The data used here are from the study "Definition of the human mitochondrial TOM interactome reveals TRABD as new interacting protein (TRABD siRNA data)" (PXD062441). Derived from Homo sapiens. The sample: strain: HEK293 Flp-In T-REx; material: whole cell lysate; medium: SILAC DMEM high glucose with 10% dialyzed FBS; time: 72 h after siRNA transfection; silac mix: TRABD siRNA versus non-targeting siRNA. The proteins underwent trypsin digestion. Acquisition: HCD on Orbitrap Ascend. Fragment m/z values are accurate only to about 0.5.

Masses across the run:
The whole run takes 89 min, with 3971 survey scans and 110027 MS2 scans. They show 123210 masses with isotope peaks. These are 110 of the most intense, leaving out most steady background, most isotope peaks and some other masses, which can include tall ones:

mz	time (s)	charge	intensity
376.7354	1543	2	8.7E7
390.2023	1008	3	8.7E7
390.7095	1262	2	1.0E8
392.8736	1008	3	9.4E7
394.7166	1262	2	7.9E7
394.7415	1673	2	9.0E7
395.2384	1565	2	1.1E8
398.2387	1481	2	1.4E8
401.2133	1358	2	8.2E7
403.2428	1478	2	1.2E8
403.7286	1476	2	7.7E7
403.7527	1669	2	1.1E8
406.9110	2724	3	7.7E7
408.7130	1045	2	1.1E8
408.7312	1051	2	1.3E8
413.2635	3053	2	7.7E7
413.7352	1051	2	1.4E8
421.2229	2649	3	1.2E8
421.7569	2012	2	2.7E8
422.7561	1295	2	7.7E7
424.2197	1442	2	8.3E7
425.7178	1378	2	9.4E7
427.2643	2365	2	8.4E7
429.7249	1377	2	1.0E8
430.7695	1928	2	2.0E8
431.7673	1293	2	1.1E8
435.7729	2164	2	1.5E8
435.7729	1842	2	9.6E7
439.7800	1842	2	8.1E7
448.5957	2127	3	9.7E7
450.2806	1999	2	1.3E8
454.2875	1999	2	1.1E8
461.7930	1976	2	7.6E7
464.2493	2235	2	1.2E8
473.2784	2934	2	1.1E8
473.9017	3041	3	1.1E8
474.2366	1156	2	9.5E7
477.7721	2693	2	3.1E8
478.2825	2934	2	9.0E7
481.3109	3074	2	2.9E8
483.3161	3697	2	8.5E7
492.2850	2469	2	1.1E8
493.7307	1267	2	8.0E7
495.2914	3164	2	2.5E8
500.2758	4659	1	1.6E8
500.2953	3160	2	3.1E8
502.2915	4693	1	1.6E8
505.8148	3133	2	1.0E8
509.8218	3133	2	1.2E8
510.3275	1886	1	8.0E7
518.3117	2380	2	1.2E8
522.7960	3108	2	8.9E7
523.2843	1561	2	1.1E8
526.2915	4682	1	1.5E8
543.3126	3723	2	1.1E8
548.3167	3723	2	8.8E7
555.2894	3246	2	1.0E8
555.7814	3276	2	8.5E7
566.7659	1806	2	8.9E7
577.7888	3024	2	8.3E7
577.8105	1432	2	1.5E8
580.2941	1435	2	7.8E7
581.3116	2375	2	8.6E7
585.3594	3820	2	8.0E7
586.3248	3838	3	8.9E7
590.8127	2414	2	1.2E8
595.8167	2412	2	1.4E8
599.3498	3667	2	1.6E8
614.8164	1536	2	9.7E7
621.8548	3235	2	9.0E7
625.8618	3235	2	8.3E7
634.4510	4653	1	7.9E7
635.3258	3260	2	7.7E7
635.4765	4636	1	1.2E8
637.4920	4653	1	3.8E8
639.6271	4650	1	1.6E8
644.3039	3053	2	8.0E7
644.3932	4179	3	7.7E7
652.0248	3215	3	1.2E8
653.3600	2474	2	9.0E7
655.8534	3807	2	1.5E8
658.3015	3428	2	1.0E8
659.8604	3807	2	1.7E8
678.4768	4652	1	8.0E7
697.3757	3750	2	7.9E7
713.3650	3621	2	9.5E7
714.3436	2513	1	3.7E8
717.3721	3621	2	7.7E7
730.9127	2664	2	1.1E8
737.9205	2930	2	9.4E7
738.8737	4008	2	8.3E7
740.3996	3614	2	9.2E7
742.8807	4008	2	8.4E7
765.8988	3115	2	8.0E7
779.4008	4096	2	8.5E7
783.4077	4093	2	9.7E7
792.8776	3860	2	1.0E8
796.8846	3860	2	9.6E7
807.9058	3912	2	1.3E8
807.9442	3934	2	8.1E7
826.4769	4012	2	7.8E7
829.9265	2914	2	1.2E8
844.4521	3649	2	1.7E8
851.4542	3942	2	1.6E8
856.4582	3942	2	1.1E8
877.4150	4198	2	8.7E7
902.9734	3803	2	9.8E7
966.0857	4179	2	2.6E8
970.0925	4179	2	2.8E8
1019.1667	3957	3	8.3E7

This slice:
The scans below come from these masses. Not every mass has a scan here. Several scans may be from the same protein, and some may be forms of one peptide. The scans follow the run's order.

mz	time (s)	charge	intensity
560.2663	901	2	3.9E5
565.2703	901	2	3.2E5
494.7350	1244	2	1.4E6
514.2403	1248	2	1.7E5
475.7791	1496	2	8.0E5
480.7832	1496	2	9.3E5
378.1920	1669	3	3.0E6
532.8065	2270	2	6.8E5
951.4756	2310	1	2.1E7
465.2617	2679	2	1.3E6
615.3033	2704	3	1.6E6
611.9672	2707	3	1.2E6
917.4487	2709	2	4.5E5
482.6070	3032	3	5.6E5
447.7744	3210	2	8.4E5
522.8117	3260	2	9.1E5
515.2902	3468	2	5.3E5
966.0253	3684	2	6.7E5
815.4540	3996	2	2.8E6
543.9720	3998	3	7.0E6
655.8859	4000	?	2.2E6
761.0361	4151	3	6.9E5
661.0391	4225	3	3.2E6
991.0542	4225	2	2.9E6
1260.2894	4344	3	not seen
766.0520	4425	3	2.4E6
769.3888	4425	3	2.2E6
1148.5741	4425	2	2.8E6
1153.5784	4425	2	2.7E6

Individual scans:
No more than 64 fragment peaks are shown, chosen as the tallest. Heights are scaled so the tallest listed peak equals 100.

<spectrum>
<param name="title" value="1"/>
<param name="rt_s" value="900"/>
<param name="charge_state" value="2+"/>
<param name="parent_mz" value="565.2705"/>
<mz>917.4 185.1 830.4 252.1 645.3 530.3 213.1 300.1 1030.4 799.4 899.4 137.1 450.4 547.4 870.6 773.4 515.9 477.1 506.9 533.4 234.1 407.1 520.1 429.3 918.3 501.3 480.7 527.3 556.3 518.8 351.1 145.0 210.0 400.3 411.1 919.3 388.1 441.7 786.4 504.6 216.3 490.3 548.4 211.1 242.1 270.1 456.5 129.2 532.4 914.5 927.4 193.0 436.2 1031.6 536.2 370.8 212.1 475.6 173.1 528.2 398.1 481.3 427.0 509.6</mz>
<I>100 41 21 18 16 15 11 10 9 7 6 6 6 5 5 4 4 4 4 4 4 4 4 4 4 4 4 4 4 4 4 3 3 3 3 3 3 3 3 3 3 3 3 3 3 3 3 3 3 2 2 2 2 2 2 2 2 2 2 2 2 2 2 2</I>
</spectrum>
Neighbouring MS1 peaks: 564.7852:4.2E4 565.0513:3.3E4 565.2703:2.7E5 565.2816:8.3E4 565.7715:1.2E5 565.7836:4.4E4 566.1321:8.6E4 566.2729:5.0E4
Sequence: VLSGQDTEDR(+10.01) (99%)
Peak assignments: 185.1: y(1); 213.1: b(2); 300.1: y(2) or b(3); 429.3: y(3); 530.3: y(4); 645.3: y(5); 830.4: b(8) or y(7); 899.4: y(8)-H2O; 917.4: y(8); 918.3: y(8) M+1; 927.4: b(9)-H2O; 1030.4: y(9)

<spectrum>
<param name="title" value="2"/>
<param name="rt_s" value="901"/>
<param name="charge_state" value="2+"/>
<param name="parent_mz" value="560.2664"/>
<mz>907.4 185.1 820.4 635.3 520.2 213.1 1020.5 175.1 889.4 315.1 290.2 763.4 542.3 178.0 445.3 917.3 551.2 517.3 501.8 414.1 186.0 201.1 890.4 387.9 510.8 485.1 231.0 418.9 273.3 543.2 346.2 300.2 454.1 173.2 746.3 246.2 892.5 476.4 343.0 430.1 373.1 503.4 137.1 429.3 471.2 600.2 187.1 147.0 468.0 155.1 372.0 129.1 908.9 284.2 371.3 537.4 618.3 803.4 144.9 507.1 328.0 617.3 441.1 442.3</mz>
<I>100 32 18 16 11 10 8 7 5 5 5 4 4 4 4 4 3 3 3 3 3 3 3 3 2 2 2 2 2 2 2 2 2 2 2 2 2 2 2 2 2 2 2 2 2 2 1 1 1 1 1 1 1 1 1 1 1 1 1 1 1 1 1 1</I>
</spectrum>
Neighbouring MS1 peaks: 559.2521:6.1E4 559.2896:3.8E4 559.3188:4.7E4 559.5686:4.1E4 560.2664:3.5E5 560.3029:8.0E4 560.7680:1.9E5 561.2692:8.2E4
Relative to scan 1, this peptide measures about 10.01 Da lighter. Recurring here: scan 1's b(2). Shifted by that mass: scan 1's y(1) to 175.1, y(4) to 520.2, y(5) to 635.3, y(8) to 907.4, y(9) to 1020.5.
Sequence: VLSGQDTEDR (99%)
Peak assignments: 175.1: y(1); 185.1: a(2); 213.1: b(2); 273.3: y(2)-NH3; 290.2: y(2); 445.3: y(8)-H2O^2; 501.8: y(9)-H2O^2; 510.8: y(9)^2; 520.2: y(4); 635.3: y(5); 763.4: y(6); 820.4: y(7); 889.4: y(8)-H2O; 907.4: y(8); 1020.5: y(9)

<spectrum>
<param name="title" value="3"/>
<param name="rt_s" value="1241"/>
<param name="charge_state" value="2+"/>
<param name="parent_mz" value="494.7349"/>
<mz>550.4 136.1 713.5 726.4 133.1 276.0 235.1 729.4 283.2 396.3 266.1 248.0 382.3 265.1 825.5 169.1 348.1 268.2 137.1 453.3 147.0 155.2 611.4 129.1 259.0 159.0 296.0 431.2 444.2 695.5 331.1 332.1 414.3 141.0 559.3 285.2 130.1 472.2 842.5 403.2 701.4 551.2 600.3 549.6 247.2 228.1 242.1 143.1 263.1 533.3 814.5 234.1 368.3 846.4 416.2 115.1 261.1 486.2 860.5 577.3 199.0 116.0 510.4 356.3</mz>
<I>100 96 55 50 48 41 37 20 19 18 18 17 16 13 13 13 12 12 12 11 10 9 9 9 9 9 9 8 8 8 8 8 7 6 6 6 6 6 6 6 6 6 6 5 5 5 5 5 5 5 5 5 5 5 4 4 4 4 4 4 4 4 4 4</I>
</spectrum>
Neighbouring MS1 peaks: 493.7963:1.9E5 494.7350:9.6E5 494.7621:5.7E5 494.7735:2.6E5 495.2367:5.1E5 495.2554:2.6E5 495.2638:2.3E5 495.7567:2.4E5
Sequence: DC(+57.02)YPAVQK(+8.01) (99%)
Peak assignments: 136.1: Imm-Y; 155.2: y(1); 248.0: a(2); 259.0: b(2)-NH3; 265.1: y(2)-H2O; 266.1: y(2)-NH3; 276.0: b(2); 283.2: y(2); 382.3: y(3); 453.3: y(4); 533.3: y(5)-NH3; 550.4: y(5); 551.2: y(5) M+1; 713.5: y(6)

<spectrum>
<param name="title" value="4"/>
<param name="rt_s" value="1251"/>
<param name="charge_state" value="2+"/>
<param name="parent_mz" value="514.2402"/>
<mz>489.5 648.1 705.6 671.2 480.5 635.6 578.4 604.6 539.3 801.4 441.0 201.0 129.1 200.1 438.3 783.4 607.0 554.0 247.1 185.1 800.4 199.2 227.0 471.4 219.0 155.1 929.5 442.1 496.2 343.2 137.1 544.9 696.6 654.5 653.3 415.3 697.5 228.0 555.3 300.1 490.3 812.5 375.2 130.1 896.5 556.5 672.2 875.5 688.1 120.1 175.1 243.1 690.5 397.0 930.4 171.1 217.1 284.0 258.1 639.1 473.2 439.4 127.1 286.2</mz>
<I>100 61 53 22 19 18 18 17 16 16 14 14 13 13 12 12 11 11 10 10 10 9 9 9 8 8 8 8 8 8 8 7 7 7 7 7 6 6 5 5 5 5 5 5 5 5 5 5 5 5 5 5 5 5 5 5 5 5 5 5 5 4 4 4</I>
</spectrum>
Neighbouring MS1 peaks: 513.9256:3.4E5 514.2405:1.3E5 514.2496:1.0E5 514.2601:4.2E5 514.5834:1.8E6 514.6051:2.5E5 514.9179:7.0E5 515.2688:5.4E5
Sequence: MLEDPQER(+10.01) (99%)
Peak assignments: 185.1: y(1); 217.1: a(2); 227.0: b(2)-H2O; 471.4: b(4)-H2O; 489.5: b(4); 539.3: y(4); 783.4: y(6); 896.5: y(7)

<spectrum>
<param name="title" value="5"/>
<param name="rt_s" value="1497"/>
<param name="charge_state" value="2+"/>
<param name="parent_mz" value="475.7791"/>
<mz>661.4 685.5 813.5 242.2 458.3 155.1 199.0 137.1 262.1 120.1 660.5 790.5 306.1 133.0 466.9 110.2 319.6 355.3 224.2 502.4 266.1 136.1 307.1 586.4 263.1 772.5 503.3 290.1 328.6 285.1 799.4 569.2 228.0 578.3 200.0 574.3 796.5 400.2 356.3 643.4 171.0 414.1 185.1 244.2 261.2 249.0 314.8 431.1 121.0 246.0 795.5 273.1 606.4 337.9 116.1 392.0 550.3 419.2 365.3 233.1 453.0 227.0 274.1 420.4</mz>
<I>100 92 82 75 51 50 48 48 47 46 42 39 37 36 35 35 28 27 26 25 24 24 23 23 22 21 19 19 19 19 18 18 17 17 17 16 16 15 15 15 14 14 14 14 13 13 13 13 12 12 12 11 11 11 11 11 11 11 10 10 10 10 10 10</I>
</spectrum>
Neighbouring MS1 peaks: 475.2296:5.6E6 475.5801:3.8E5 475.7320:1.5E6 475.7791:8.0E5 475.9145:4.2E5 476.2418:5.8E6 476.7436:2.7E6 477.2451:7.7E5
Sequence: HQVQLLGR (99%)
Peak assignments: 249.0: b(2)-NH3; 266.1: b(2); 365.3: b(3); 458.3: y(4); 466.9: p-H2O^2; 586.4: y(5); 606.4: b(5); 685.5: y(6); 796.5: y(7)-NH3; 813.5: y(7)

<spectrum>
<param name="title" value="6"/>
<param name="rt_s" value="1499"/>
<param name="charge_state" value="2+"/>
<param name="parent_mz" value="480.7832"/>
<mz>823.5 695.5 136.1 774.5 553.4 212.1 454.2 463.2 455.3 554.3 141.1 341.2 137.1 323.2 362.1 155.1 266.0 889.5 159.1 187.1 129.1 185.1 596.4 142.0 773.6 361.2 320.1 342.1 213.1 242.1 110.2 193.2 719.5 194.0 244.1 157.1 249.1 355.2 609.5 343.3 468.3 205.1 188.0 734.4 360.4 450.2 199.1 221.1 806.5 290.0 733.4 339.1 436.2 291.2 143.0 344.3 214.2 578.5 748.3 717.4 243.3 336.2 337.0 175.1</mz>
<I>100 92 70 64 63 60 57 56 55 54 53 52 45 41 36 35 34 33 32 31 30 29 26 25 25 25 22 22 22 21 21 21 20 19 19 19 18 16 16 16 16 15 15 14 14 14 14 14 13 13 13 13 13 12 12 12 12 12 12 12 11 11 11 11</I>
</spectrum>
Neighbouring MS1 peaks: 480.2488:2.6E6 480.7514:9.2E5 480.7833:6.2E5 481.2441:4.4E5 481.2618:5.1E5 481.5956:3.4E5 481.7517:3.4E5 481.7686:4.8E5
Relative to scan 5, the neutral mass is about 10.01 Da heavier. The peaks in common include that scan's b(2). Moved by the same mass: scan 5's y(4) to 468.3, y(5) to 596.4, y(6) to 695.5, y(7) to 823.5.
Sequence: HQVQLLGR(+10.01) (99%)
Peak assignments: 185.1: y(1); 242.1: y(2); 249.1: b(2)-NH3; 266.0: b(2); 355.2: y(3); 468.3: y(4); 596.4: y(5); 695.5: y(6); 719.5: b(6); 823.5: y(7)

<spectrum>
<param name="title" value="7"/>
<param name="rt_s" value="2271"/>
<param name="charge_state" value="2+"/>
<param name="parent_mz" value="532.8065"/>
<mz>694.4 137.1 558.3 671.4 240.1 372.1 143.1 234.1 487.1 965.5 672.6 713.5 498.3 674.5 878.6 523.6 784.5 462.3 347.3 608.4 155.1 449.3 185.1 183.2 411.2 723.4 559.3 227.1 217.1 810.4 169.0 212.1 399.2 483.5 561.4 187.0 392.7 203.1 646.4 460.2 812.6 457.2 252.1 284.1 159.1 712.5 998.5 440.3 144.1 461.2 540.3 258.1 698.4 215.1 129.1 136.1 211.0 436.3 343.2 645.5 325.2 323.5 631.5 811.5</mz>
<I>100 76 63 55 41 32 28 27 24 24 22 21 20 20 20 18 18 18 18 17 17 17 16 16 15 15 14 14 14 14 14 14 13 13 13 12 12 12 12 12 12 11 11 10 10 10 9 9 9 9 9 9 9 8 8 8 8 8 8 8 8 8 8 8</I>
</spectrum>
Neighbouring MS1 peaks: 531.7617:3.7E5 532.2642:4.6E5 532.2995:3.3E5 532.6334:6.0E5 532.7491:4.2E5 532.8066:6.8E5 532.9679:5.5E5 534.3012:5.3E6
Sequence: VSALPVVDEK(+8.01) (99%)
Peak assignments: 137.1: y(1)-H2O; 155.1: y(1); 159.1: a(2); 187.0: b(2); 240.1: b(3)-H2O; 258.1: b(3); 284.1: y(2); 343.2: a(4); 399.2: y(3); 483.5: y(9)^2; 498.3: y(4); 694.4: y(6); 878.6: y(8); 965.5: y(9)

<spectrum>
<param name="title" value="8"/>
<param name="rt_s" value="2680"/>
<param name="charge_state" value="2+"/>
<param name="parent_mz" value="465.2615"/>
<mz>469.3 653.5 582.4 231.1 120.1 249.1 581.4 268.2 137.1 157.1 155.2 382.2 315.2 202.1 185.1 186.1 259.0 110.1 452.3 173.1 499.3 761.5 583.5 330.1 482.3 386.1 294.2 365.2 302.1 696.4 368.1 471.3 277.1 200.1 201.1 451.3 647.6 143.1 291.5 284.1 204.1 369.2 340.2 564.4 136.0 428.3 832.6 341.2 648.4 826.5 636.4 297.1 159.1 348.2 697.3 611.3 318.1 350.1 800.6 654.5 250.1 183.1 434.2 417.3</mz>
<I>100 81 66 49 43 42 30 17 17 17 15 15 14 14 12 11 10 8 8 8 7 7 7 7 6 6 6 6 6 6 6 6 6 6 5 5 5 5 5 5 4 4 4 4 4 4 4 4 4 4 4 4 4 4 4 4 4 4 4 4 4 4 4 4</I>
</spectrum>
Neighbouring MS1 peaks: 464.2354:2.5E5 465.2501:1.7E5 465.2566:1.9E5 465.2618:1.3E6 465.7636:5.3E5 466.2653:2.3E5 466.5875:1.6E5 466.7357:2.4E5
Sequence: EFALSNLK(+8.01) (99%)
Peak assignments: 120.1: Imm-F; 137.1: y(1)-H2O; 155.2: y(1); 249.1: a(2); 259.0: b(2)-H2O; 268.2: y(2); 277.1: b(2); 330.1: b(3)-H2O; 348.2: b(3); 365.2: y(3)-NH3; 382.2: y(3); 451.3: y(4)-H2O; 452.3: y(4)-NH3; 469.3: y(4); 564.4: y(5)-H2O; 582.4: y(5); 583.5: y(5) M+1; 636.4: y(6)-NH3; 653.5: y(6); 654.5: y(6) M+1; 800.6: y(7)

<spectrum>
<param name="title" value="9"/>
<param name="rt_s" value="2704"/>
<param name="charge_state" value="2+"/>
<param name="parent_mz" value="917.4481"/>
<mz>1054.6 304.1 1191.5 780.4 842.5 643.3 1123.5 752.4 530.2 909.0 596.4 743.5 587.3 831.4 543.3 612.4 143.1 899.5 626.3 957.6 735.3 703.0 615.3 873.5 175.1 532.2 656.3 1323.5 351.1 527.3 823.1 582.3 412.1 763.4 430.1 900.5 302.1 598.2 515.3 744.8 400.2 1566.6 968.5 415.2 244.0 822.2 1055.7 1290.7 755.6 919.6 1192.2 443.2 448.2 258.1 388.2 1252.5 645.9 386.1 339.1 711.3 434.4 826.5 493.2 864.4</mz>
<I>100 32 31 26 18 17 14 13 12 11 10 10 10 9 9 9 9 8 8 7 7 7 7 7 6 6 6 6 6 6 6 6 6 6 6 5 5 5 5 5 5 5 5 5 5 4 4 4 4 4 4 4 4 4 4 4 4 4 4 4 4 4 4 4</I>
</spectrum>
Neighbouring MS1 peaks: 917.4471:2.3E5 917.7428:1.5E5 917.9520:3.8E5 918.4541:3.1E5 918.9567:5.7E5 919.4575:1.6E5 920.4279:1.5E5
Sequence: GDQENVHPDVMLVQPR (99%)
Peak assignments: 175.1: y(1); 400.2: y(3); 412.1: b(4)-H2O; 430.1: b(4); 527.3: b(5)-NH3; 587.3: y(10)-H2O^2; 596.4: y(10)^2; 612.4: y(5); 615.3: a(6); 626.3: b(6)-NH3; 643.3: b(6); 645.9: y(11)^2; 703.0: y(12)^2; 743.5: y(6); 752.4: a(7); 763.4: b(7)-NH3; 780.4: b(7); 831.4: y(14)^2; 842.5: y(7); 957.6: y(8); 1054.6: y(9); 1055.7: y(9) M+1; 1191.5: y(10); 1290.7: y(11)

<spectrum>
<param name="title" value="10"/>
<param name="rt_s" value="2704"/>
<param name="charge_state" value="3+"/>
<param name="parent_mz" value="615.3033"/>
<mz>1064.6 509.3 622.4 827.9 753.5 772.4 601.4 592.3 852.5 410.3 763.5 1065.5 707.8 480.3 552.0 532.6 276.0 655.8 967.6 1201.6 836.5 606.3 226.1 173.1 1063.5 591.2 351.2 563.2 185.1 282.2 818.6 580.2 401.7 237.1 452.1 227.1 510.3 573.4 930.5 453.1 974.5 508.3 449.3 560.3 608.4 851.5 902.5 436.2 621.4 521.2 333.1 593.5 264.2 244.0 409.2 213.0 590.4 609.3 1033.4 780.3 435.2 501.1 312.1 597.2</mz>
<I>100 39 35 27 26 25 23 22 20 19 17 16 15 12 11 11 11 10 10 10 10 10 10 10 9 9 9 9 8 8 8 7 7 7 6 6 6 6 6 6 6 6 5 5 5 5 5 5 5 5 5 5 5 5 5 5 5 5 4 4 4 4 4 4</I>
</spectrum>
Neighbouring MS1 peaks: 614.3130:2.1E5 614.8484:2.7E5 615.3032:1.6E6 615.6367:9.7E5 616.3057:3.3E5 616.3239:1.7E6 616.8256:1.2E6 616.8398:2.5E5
Relative to scan 9, the neutral mass is about 10.01 Da heavier. Recurring here: scan 9's b(7). Moved by the same mass: that scan's y(1) to 185.1, y(3) to 410.3, y(5) to 622.4, y(6) to 753.5, y(7) to 852.5.
Sequence: GDQENVHPDVMLVQPR(+10.01) (99%)
Peak assignments: 173.1: b(2); 185.1: y(1); 264.2: y(2)-H2O; 282.2: y(2); 410.3: y(3); 509.3: y(4); 510.3: y(4) M+1; 601.4: y(10)^2; 622.4: y(5); 707.8: y(12)^2; 753.5: y(6); 763.5: y(13)-H2O^2; 772.4: y(13)^2; 780.3: b(7); 836.5: y(14)^2; 852.5: y(7); 967.6: y(8); 1064.6: y(9); 1065.5: y(9) M+1; 1201.6: y(10)

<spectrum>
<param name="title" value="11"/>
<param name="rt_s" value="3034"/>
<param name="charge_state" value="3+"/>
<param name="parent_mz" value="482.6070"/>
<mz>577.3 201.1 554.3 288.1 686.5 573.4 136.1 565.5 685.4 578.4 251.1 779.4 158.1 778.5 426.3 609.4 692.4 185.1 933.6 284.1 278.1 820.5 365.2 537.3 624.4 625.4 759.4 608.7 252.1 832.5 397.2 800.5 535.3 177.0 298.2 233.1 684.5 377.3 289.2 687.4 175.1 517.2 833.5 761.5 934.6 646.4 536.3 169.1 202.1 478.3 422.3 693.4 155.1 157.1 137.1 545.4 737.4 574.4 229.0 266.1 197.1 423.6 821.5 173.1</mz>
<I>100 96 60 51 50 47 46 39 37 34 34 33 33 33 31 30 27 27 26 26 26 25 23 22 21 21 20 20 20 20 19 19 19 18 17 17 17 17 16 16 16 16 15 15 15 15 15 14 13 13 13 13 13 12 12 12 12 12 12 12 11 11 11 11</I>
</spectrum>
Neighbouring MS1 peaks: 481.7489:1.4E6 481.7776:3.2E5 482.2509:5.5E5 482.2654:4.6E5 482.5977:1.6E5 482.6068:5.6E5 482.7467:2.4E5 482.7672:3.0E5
Sequence: LNHLVDSLQQLR(+10.01) (99%)
Peak assignments: 185.1: y(1); 298.2: y(2); 365.2: b(3); 426.3: y(3); 478.3: b(4); 554.3: y(4); 577.3: b(5); 578.4: b(5) M+1; 692.4: b(6); 693.4: b(6) M+1; 737.4: y(6)-NH3; 779.4: b(7)

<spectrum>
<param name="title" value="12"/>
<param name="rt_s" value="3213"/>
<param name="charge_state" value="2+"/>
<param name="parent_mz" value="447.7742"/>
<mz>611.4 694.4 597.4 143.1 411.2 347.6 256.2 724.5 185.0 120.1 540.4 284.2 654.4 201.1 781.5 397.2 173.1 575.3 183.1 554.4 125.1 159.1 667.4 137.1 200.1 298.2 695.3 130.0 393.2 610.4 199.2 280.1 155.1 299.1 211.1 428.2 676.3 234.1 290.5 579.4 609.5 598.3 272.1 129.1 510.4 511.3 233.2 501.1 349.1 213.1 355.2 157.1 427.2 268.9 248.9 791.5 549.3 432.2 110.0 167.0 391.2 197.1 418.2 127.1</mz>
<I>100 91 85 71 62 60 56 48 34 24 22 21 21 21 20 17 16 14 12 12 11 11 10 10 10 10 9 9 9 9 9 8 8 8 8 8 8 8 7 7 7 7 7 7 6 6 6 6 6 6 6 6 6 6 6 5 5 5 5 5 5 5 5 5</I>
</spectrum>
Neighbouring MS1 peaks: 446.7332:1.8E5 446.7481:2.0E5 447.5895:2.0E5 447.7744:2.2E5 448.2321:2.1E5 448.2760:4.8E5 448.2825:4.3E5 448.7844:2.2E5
Sequence: ISPWLLR(+10.01) (99%)
Peak assignments: 159.1: Imm-W; 167.0: y(1)-H2O; 173.1: a(2); 183.1: b(2)-H2O; 185.0: y(1); 201.1: b(2); 298.2: y(2) or b(3); 347.6: y(5)^2; 391.2: y(6)^2; 393.2: y(3)-H2O; 411.2: y(3); 597.4: y(4); 598.3: y(4) M+1; 694.4: y(5); 695.3: y(5) M+1; 781.5: y(6)

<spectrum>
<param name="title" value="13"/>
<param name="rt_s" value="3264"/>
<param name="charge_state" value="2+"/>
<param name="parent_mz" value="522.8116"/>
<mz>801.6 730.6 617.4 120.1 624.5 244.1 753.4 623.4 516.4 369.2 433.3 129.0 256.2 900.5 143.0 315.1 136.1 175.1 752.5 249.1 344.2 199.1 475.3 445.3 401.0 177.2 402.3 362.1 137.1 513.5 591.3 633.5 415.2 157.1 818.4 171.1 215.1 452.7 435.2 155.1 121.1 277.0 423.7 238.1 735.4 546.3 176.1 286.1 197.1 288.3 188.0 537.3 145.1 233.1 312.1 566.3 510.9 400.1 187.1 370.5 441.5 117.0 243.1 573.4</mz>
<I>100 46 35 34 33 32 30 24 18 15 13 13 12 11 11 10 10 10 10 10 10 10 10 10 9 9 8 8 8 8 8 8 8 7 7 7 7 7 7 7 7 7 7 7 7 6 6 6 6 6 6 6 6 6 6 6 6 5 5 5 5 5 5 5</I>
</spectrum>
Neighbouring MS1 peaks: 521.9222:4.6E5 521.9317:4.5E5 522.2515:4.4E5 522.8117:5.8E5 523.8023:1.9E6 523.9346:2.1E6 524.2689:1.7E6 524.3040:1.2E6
Sequence: SGVAITFLTK(+8.01) (99%)
Peak assignments: 117.0: a(2); 120.1: Imm-F; 145.1: b(2); 155.1: y(1); 238.1: y(2)-H2O; 244.1: b(3); 256.2: y(2); 315.1: b(4); 369.2: y(3); 516.4: y(4); 617.4: y(5); 730.6: y(6); 801.6: y(7); 900.5: y(8)

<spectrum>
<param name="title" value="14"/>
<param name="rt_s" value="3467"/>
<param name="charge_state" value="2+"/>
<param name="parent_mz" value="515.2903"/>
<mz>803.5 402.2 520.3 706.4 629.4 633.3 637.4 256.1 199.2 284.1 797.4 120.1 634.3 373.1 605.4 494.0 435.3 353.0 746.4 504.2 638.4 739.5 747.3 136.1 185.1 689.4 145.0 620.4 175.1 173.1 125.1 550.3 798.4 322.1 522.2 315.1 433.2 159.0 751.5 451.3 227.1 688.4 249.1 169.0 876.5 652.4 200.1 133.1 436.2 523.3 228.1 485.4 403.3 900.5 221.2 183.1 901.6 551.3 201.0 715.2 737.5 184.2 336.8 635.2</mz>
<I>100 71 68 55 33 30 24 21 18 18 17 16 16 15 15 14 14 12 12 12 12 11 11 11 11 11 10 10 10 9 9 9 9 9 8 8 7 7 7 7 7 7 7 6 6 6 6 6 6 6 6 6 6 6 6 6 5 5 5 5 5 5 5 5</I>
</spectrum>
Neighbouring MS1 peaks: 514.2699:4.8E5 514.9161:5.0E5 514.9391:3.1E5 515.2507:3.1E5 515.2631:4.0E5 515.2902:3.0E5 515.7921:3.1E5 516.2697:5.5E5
Sequence: ILPWSTFR(+10.01) (99%)
Peak assignments: 120.1: Imm-F; 159.0: Imm-W; 185.1: y(1); 199.2: a(2); 227.1: b(2); 402.2: y(6)^2; 433.2: y(3); 520.3: y(4); 688.4: y(5)-H2O; 689.4: y(5)-NH3; 706.4: y(5); 803.5: y(6)

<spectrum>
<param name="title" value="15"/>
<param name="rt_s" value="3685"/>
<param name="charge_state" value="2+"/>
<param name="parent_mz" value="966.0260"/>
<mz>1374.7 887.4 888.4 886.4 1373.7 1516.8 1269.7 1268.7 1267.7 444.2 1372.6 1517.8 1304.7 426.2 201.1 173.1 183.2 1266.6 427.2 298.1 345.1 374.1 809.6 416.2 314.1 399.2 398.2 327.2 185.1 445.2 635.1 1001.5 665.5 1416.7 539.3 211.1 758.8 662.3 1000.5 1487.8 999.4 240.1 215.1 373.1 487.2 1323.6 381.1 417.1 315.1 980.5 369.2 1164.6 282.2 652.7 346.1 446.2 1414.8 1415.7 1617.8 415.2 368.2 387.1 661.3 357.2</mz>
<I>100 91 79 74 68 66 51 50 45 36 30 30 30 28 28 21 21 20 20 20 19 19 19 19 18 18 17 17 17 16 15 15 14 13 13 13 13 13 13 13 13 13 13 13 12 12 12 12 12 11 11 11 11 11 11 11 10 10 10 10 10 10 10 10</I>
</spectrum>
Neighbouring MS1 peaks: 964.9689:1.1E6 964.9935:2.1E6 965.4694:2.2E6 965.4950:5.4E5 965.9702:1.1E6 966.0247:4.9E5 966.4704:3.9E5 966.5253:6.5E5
Sequence: TVITPDPNLSIDQVGVPR(+10.01) (99%)
Peak assignments: 173.1: a(2); 183.2: b(2)-H2O; 185.1: y(1); 201.1: b(2); 282.2: y(2); 314.1: b(3); 381.1: y(3); 387.1: a(4); 415.2: b(4); 665.5: y(6); 758.8: y(14)^2; 809.6: y(15)^2; 980.5: y(9); 1266.6: b(12); 1304.7: y(12); 1516.8: y(14); 1517.8: y(14) M+1; 1617.8: y(15)

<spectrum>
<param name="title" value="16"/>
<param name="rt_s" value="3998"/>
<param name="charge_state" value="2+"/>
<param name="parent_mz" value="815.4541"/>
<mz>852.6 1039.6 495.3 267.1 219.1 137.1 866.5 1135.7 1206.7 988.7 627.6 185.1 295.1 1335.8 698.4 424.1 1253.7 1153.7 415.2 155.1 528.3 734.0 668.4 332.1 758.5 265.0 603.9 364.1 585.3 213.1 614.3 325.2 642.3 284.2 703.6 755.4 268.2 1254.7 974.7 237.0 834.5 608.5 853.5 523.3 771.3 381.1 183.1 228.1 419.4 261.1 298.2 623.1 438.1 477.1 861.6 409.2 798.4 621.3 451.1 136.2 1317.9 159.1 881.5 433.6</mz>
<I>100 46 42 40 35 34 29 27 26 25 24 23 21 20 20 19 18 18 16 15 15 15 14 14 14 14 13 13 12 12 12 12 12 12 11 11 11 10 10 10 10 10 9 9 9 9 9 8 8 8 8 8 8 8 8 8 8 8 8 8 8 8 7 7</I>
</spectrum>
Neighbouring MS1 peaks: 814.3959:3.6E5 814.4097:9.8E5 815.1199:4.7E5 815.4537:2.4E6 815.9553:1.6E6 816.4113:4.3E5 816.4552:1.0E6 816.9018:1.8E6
Sequence: YMEAFK(+8.01)PFLGIGLK(+8.01) (99%)
Peak assignments: 137.1: y(1)-H2O; 155.1: y(1); 267.1: a(2); 268.2: y(2); 295.1: b(2); 325.2: y(3); 424.1: b(3); 495.3: y(5) or b(4); 603.9: y(11)^2; 608.5: y(6); 614.3: a(5); 642.3: b(5); 668.4: y(12)^2; 734.0: y(13)^2; 755.4: y(7); 852.6: y(8); 853.5: y(8) M+1; 988.7: y(9); 1135.7: y(10); 1206.7: y(11); 1317.9: y(12)-H2O; 1335.8: y(12)

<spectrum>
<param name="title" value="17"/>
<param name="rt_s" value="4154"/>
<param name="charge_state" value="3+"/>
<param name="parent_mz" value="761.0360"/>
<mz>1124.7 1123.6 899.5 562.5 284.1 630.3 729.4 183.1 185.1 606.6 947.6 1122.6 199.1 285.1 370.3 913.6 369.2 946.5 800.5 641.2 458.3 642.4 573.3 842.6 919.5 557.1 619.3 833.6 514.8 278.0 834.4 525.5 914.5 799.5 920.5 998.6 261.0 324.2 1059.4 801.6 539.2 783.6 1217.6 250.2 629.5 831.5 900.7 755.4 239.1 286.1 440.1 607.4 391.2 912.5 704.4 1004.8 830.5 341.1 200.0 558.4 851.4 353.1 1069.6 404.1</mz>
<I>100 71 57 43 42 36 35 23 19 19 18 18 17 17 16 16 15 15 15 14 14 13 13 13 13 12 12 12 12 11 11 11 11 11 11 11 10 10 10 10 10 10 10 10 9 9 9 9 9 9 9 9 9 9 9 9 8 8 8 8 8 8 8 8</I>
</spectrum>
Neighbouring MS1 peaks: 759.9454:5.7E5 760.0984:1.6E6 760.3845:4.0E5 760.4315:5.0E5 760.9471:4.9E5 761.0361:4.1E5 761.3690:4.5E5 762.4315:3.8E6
Sequence: NYAEYQVC(+57.02)LAAVGLVGDLC(+57.02)R(+10.01) (99%)
Peak assignments: 185.1: y(1); 250.2: a(2); 458.3: y(3); 573.3: y(4); 630.3: y(5); 641.2: b(5); 729.4: y(6); 842.6: y(7); 851.4: b(7)-NH3; 899.5: y(8); 900.7: y(8) M+1; 912.5: b(17)^2; 998.6: y(9); 1069.6: y(10); 1122.6: y(11)-H2O; 1123.6: y(11)-NH3 or b(9)-H2O

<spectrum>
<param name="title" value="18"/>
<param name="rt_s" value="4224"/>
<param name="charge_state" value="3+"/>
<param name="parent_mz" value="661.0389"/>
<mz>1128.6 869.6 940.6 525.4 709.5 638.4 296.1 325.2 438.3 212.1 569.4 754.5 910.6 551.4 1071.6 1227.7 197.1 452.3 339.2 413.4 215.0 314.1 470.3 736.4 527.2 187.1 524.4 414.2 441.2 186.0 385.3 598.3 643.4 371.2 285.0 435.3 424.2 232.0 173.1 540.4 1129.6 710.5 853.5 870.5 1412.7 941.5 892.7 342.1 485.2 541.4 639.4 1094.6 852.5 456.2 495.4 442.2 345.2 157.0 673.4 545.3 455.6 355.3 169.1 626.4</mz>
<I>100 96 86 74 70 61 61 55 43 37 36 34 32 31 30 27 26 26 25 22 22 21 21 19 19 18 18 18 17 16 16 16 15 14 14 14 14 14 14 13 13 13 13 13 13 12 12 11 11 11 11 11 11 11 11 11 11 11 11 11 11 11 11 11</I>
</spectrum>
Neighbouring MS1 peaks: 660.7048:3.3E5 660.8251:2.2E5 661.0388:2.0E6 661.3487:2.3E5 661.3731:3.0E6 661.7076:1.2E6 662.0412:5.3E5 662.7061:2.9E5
Sequence: ITVVGVGQVGMAC(+57.02)AISILGK(+8.01) (99%)
Peak assignments: 197.1: b(2)-H2O; 212.1: y(2); 215.0: b(2); 296.1: b(3)-H2O; 314.1: b(3); 325.2: y(3); 355.3: y(7)^2; 385.3: a(4); 413.4: b(4); 435.3: y(8)^2; 438.3: y(4); 452.3: b(5)-H2O; 470.3: b(5); 525.4: y(5); 551.4: b(6)-H2O; 569.4: b(6); 626.4: b(7); 638.4: y(6); 639.4: y(6) M+1; 709.5: y(7); 710.5: y(7) M+1; 736.4: b(8)-H2O; 754.5: b(8); 852.5: y(8)-NH3; 853.5: b(9); 869.6: y(8); 870.5: y(8) M+1; 910.6: b(10); 940.6: y(9); 941.5: y(9) M+1; 1071.6: y(10); 1094.6: b(12)-H2O; 1128.6: y(11); 1129.6: y(11) M+1; 1227.7: y(12); 1412.7: y(14)

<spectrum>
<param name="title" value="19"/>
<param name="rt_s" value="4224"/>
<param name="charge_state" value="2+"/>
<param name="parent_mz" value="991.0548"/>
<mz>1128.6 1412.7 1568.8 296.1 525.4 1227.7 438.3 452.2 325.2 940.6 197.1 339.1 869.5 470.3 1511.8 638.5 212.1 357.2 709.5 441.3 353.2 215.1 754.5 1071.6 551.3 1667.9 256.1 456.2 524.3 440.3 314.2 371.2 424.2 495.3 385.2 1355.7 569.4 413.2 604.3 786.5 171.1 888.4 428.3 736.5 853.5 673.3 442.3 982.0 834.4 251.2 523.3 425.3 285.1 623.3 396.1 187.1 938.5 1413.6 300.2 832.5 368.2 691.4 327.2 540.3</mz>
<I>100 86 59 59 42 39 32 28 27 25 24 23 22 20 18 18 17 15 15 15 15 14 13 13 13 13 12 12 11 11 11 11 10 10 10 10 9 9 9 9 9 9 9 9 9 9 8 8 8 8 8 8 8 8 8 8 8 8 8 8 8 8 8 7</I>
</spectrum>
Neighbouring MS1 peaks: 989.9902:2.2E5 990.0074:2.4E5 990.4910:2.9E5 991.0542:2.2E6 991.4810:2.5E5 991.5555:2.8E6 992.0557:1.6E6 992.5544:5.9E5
The same neutral mass as scan 18, in a different charge state and at about the same time. Recurring here: scan 18's y(6), y(7), y(8), y(9), y(10), y(11), y(12) and y(14).
Sequence: ITVVGVGQVGMAC(+57.02)AISILGK(+8.01) (99%)
Peak assignments: 187.1: a(2); 197.1: b(2)-H2O; 212.1: y(2); 215.1: b(2); 296.1: b(3)-H2O; 314.2: b(3); 325.2: y(3); 413.2: b(4); 438.3: y(4); 452.2: b(5)-H2O; 470.3: b(5); 525.4: y(5); 551.3: b(6)-H2O; 569.4: b(6); 638.5: y(6); 691.4: y(7)-H2O; 709.5: y(7); 736.5: b(8)-H2O; 754.5: b(8); 834.4: y(17)^2; 853.5: b(9); 869.5: y(8); 940.6: y(9); 982.0: p-H2O^2; 1071.6: y(10); 1128.6: y(11); 1227.7: y(12); 1355.7: y(13); 1412.7: y(14); 1413.6: y(14) M+1; 1511.8: y(15); 1568.8: y(16); 1667.9: y(17)

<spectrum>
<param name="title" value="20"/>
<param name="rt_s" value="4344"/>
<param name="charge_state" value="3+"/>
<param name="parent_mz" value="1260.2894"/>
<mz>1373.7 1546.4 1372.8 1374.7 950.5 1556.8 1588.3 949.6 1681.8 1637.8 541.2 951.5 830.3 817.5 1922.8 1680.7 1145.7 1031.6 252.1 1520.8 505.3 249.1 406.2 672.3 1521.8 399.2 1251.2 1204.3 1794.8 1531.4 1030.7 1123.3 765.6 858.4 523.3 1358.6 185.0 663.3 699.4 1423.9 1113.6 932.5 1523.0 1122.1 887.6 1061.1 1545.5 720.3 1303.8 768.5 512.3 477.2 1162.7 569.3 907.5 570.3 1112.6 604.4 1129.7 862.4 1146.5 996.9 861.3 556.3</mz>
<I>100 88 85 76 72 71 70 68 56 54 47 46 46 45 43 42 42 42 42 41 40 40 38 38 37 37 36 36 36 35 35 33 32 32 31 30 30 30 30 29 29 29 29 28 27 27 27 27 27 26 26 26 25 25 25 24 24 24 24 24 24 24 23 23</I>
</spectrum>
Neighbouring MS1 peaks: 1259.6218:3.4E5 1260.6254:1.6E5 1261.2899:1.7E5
Sequence: YLEVVLNTLQQASQAQVDK(+8.01)SDYDMVDYLNELR(+10.01) (99%)
Peak assignments: 185.0: y(1); 249.1: a(2); 406.2: b(3); 477.2: a(4); 505.3: b(4); 523.3: y(4)-H2O or b(9)^2; 541.2: y(4); 604.4: b(5); 699.4: b(6)-H2O; 817.5: y(6); 932.5: y(7); 996.9: y(16)^2; 1031.6: y(8); 1061.1: y(17)^2; 1112.6: b(20)^2; 1162.7: y(9); 1204.3: y(20)^2; 1303.8: y(22)^2; 1372.8: b(12); 1523.0: y(26)-H2O^2; 1588.3: y(27)^2; 1637.8: y(28)^2

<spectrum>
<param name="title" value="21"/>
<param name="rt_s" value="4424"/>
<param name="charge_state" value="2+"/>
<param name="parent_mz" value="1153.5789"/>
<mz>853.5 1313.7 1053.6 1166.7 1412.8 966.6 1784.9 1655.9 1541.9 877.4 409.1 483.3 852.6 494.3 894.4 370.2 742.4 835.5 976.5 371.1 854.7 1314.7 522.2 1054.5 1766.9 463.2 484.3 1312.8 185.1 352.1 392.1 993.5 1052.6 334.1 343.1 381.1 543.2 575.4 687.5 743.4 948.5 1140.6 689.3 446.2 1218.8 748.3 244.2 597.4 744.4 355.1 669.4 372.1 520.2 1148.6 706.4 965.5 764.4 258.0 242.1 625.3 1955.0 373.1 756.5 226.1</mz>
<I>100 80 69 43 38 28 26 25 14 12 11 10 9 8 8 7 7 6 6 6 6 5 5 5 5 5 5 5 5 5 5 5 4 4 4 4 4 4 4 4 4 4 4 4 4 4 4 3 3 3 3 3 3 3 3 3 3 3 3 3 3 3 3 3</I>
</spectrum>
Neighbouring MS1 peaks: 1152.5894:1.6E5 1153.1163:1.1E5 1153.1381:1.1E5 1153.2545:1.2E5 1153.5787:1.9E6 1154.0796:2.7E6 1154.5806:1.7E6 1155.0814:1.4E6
Sequence: GMYGIENEVFLSLPC(+57.02)ILNAR(+10.01) (99%)
Peak assignments: 185.1: y(1); 334.1: b(3)-H2O; 352.1: b(3); 370.2: y(3); 381.1: a(4); 392.1: b(4)-NH3; 409.1: b(4); 483.3: y(4); 494.3: a(5); 522.2: b(5); 748.3: b(7)-NH3; 756.5: y(6); 835.5: y(7)-H2O; 853.5: y(7); 854.7: y(7) M+1; 877.4: b(8)-NH3; 894.4: b(8); 948.5: y(8)-H2O; 965.5: a(9); 966.6: y(8); 976.5: b(9)-NH3; 993.5: b(9); 1053.6: y(9); 1054.5: y(9) M+1; 1140.6: b(10); 1148.6: y(10)-H2O; 1166.7: y(10); 1313.7: y(11); 1314.7: y(11) M+1; 1412.8: y(12); 1541.9: y(13); 1655.9: y(14); 1766.9: y(15)-H2O; 1784.9: y(15); 1955.0: y(17)

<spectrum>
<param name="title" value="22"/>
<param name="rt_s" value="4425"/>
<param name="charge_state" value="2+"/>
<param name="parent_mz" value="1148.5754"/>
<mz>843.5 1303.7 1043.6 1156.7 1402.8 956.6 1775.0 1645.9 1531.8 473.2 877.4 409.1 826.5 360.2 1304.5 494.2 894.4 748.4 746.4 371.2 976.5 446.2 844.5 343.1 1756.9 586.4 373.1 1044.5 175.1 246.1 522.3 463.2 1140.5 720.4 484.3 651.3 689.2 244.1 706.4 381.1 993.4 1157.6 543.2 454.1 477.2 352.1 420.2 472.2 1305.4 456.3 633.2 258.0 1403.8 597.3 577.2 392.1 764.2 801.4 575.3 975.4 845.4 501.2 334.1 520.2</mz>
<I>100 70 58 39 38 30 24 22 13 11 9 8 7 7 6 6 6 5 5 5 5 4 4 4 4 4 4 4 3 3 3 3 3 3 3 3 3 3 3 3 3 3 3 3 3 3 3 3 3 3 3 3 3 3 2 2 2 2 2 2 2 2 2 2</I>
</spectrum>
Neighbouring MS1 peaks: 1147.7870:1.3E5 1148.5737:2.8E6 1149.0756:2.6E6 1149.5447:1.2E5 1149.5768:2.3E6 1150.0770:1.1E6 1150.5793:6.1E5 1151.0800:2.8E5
Relative to scan 21, the neutral mass is about 10.01 Da lighter. The peaks in common include that scan's b(3), b(4), b(5), b(8), b(9) and b(10). Moved by the same mass: scan 21's y(1) to 175.1, y(3) to 360.2, y(4) to 473.2, y(6) to 746.4, y(7) to 843.5.
Sequence: GMYGIENEVFLSLPC(+57.02)ILNAR (99%)
Peak assignments: 175.1: y(1); 246.1: y(2); 334.1: b(3)-H2O; 343.1: y(3)-NH3; 352.1: b(3); 360.2: y(3); 381.1: a(4); 392.1: b(4)-NH3; 409.1: b(4); 456.3: y(4)-NH3; 473.2: y(4); 494.2: a(5); 522.3: b(5); 586.4: y(5); 633.2: b(6)-H2O; 651.3: b(6); 746.4: y(6); 748.4: b(7)-NH3; 826.5: y(7)-NH3; 843.5: y(7); 844.5: y(7) M+1; 877.4: b(8)-NH3; 894.4: b(8); 956.6: y(8); 975.4: b(9)-H2O; 976.5: b(9)-NH3; 993.4: b(9); 1043.6: y(9); 1044.5: y(9) M+1; 1140.5: b(10); 1156.7: y(10); 1157.6: y(10) M+1; 1303.7: y(11); 1304.5: y(11) M+1; 1402.8: y(12); 1403.8: y(12) M+1; 1531.8: y(13); 1645.9: y(14); 1756.9: y(15)-H2O; 1775.0: y(15)

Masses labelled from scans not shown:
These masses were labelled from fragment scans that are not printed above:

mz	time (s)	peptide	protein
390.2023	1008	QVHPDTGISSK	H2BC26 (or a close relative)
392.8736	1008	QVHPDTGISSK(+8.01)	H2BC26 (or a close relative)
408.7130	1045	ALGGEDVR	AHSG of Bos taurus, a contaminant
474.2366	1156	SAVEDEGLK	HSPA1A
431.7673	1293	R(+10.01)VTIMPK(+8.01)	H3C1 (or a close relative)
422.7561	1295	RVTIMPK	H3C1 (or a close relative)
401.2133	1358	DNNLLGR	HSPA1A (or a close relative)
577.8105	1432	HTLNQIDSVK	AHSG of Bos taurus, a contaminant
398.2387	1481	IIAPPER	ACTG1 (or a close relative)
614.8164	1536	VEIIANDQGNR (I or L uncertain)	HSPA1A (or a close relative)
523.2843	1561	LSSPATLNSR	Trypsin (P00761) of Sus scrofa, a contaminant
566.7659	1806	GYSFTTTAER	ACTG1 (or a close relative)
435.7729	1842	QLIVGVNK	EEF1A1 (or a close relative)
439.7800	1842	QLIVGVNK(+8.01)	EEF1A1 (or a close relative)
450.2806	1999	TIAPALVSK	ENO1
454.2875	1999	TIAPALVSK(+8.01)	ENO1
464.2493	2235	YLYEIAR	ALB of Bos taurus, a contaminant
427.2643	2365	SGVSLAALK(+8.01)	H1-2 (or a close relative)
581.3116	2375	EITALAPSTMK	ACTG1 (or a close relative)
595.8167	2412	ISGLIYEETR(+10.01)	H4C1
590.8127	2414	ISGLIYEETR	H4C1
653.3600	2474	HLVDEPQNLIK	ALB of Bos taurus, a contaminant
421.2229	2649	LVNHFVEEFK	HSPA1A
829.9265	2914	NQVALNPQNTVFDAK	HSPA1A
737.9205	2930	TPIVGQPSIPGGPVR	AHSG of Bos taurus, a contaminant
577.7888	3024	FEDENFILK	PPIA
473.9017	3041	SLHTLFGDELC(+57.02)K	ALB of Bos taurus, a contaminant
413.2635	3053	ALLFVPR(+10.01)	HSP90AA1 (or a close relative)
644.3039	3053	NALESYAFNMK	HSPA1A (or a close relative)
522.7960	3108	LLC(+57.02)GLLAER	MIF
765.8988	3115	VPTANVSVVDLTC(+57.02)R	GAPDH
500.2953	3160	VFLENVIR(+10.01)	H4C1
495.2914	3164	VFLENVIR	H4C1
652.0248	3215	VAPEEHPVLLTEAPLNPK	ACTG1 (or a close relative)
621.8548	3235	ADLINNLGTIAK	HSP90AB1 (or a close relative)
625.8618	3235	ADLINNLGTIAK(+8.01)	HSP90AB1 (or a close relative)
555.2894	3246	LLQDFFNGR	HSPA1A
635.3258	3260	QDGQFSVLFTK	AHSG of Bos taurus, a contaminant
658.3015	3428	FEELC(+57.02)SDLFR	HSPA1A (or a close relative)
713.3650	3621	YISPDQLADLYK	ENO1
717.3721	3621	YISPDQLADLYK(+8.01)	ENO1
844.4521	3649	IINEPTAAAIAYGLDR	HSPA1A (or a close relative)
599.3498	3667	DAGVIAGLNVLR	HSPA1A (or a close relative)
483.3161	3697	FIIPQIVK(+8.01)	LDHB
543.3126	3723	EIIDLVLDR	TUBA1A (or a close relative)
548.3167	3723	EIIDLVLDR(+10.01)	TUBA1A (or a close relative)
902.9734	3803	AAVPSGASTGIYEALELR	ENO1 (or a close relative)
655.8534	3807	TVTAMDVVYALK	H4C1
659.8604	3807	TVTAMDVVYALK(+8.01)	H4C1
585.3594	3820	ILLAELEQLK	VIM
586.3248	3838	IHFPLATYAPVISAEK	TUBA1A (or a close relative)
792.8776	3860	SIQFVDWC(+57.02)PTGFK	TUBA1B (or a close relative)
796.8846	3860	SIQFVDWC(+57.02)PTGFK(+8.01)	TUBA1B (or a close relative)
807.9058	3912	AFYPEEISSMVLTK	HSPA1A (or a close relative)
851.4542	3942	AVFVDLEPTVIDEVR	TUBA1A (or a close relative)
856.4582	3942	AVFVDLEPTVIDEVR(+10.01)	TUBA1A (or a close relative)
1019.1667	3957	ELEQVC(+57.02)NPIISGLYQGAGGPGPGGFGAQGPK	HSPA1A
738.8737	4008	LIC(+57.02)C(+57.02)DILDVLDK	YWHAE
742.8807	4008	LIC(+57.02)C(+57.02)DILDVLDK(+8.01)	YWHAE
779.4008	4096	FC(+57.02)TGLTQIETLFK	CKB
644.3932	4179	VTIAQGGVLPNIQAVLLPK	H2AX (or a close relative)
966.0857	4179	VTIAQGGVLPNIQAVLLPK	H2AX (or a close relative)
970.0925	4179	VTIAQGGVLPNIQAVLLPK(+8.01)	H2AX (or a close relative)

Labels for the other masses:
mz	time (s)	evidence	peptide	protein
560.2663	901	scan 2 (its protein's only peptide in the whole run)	VLSGQDTEDR	SFT2D2 (rests on one peptide)
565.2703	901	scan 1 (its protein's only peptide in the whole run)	VLSGQDTEDR(+10.01)	SFT2D2 (rests on one peptide)
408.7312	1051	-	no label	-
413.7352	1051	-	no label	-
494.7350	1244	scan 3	DC(+57.02)YPAVQK(+8.01)	KPNB1
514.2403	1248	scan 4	MLEDPQER(+10.01)	DDX23
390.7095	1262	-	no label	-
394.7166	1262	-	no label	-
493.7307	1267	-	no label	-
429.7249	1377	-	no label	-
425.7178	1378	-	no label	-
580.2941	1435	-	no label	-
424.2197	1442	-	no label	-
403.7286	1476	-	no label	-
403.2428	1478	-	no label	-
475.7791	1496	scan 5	HQVQLLGR	DDX23
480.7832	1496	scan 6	HQVQLLGR(+10.01)	DDX23
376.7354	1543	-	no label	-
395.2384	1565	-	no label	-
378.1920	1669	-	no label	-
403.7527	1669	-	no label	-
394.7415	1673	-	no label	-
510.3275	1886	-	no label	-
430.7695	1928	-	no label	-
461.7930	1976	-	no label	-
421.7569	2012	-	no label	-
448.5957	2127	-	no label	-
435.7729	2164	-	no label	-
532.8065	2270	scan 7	VSALPVVDEK(+8.01)	PRKAG1
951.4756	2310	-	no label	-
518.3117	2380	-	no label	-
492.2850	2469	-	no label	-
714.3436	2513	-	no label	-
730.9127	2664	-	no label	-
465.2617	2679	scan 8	EFALSNLK(+8.01)	DDX23
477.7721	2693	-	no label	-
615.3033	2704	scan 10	GDQENVHPDVMLVQPR(+10.01)	KPNB1
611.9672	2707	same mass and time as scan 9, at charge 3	GDQENVHPDVMLVQPR	KPNB1
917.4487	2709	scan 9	GDQENVHPDVMLVQPR	KPNB1
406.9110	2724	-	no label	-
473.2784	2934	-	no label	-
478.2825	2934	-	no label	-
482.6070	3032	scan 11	LNHLVDSLQQLR(+10.01)	NUP214
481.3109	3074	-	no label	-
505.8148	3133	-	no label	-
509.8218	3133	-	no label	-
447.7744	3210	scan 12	ISPWLLR(+10.01)	POLR2A
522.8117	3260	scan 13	SGVAITFLTK(+8.01)	DDX23
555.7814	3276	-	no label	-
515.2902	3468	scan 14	ILPWSTFR(+10.01)	POLR2A
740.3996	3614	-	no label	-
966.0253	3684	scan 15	TVITPDPNLSIDQVGVPR(+10.01)	POLR2A
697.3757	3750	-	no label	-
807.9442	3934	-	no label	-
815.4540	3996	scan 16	YMEAFK(+8.01)PFLGIGLK(+8.01)	KPNB1
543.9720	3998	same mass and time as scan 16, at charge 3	YMEAFK(+8.01)PFLGIGLK(+8.01)	KPNB1
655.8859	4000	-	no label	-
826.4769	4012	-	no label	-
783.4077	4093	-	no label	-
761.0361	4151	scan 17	NYAEYQVC(+57.02)LAAVGLVGDLC(+57.02)R(+10.01)	KPNB1
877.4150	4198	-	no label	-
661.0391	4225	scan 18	ITVVGVGQVGMAC(+57.02)AISILGK(+8.01)	LDHB
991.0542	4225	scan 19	ITVVGVGQVGMAC(+57.02)AISILGK(+8.01)	LDHB
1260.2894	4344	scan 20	YLEVVLNTLQQASQAQVDK(+8.01)SDYDMVDYLNELR(+10.01)	KPNB1
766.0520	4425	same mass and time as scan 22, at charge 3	GMYGIENEVFLSLPC(+57.02)ILNAR	LDHB
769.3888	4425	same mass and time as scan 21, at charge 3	GMYGIENEVFLSLPC(+57.02)ILNAR(+10.01)	LDHB
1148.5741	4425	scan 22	GMYGIENEVFLSLPC(+57.02)ILNAR	LDHB
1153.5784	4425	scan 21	GMYGIENEVFLSLPC(+57.02)ILNAR(+10.01)	LDHB
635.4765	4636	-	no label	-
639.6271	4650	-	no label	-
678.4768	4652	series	likely an ethoxylated polymer, one of a series with steps of C2H4O	-
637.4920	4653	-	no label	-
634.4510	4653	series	likely an ethoxylated polymer, one of a series with steps of C2H4O	-
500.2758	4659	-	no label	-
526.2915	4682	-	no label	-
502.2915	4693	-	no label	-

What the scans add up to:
- Scans 3, 9, 10, 16, 17 and 20: 5 peptides of Importin subunit beta-1 (KPNB1, Q14974). These scans cover residues 542-549, 646-679, 731-762 and 778-793 of its 876 residues.
- Scans 4, 5, 6, 8 and 13: 4 peptides of Probable ATP-dependent RNA helicase DDX23 (DDX23, Q9BUQ8). These scans cover residues 205-212, 294-301, 704-711 and 761-770 of its 820 residues.
- Scans 12, 14 and 15: 3 peptides of DNA-directed RNA polymerase II subunit RPB1 (POLR2A, P24928). These scans cover residues 365-382, 476-483 and 1207-1213 of its 1970 residues.
- Scans 18, 19, 21 and 22: 2 peptides of L-lactate dehydrogenase B chain (LDHB, P07195). These scans cover residues 24-43 and 280-299 of its 334 residues.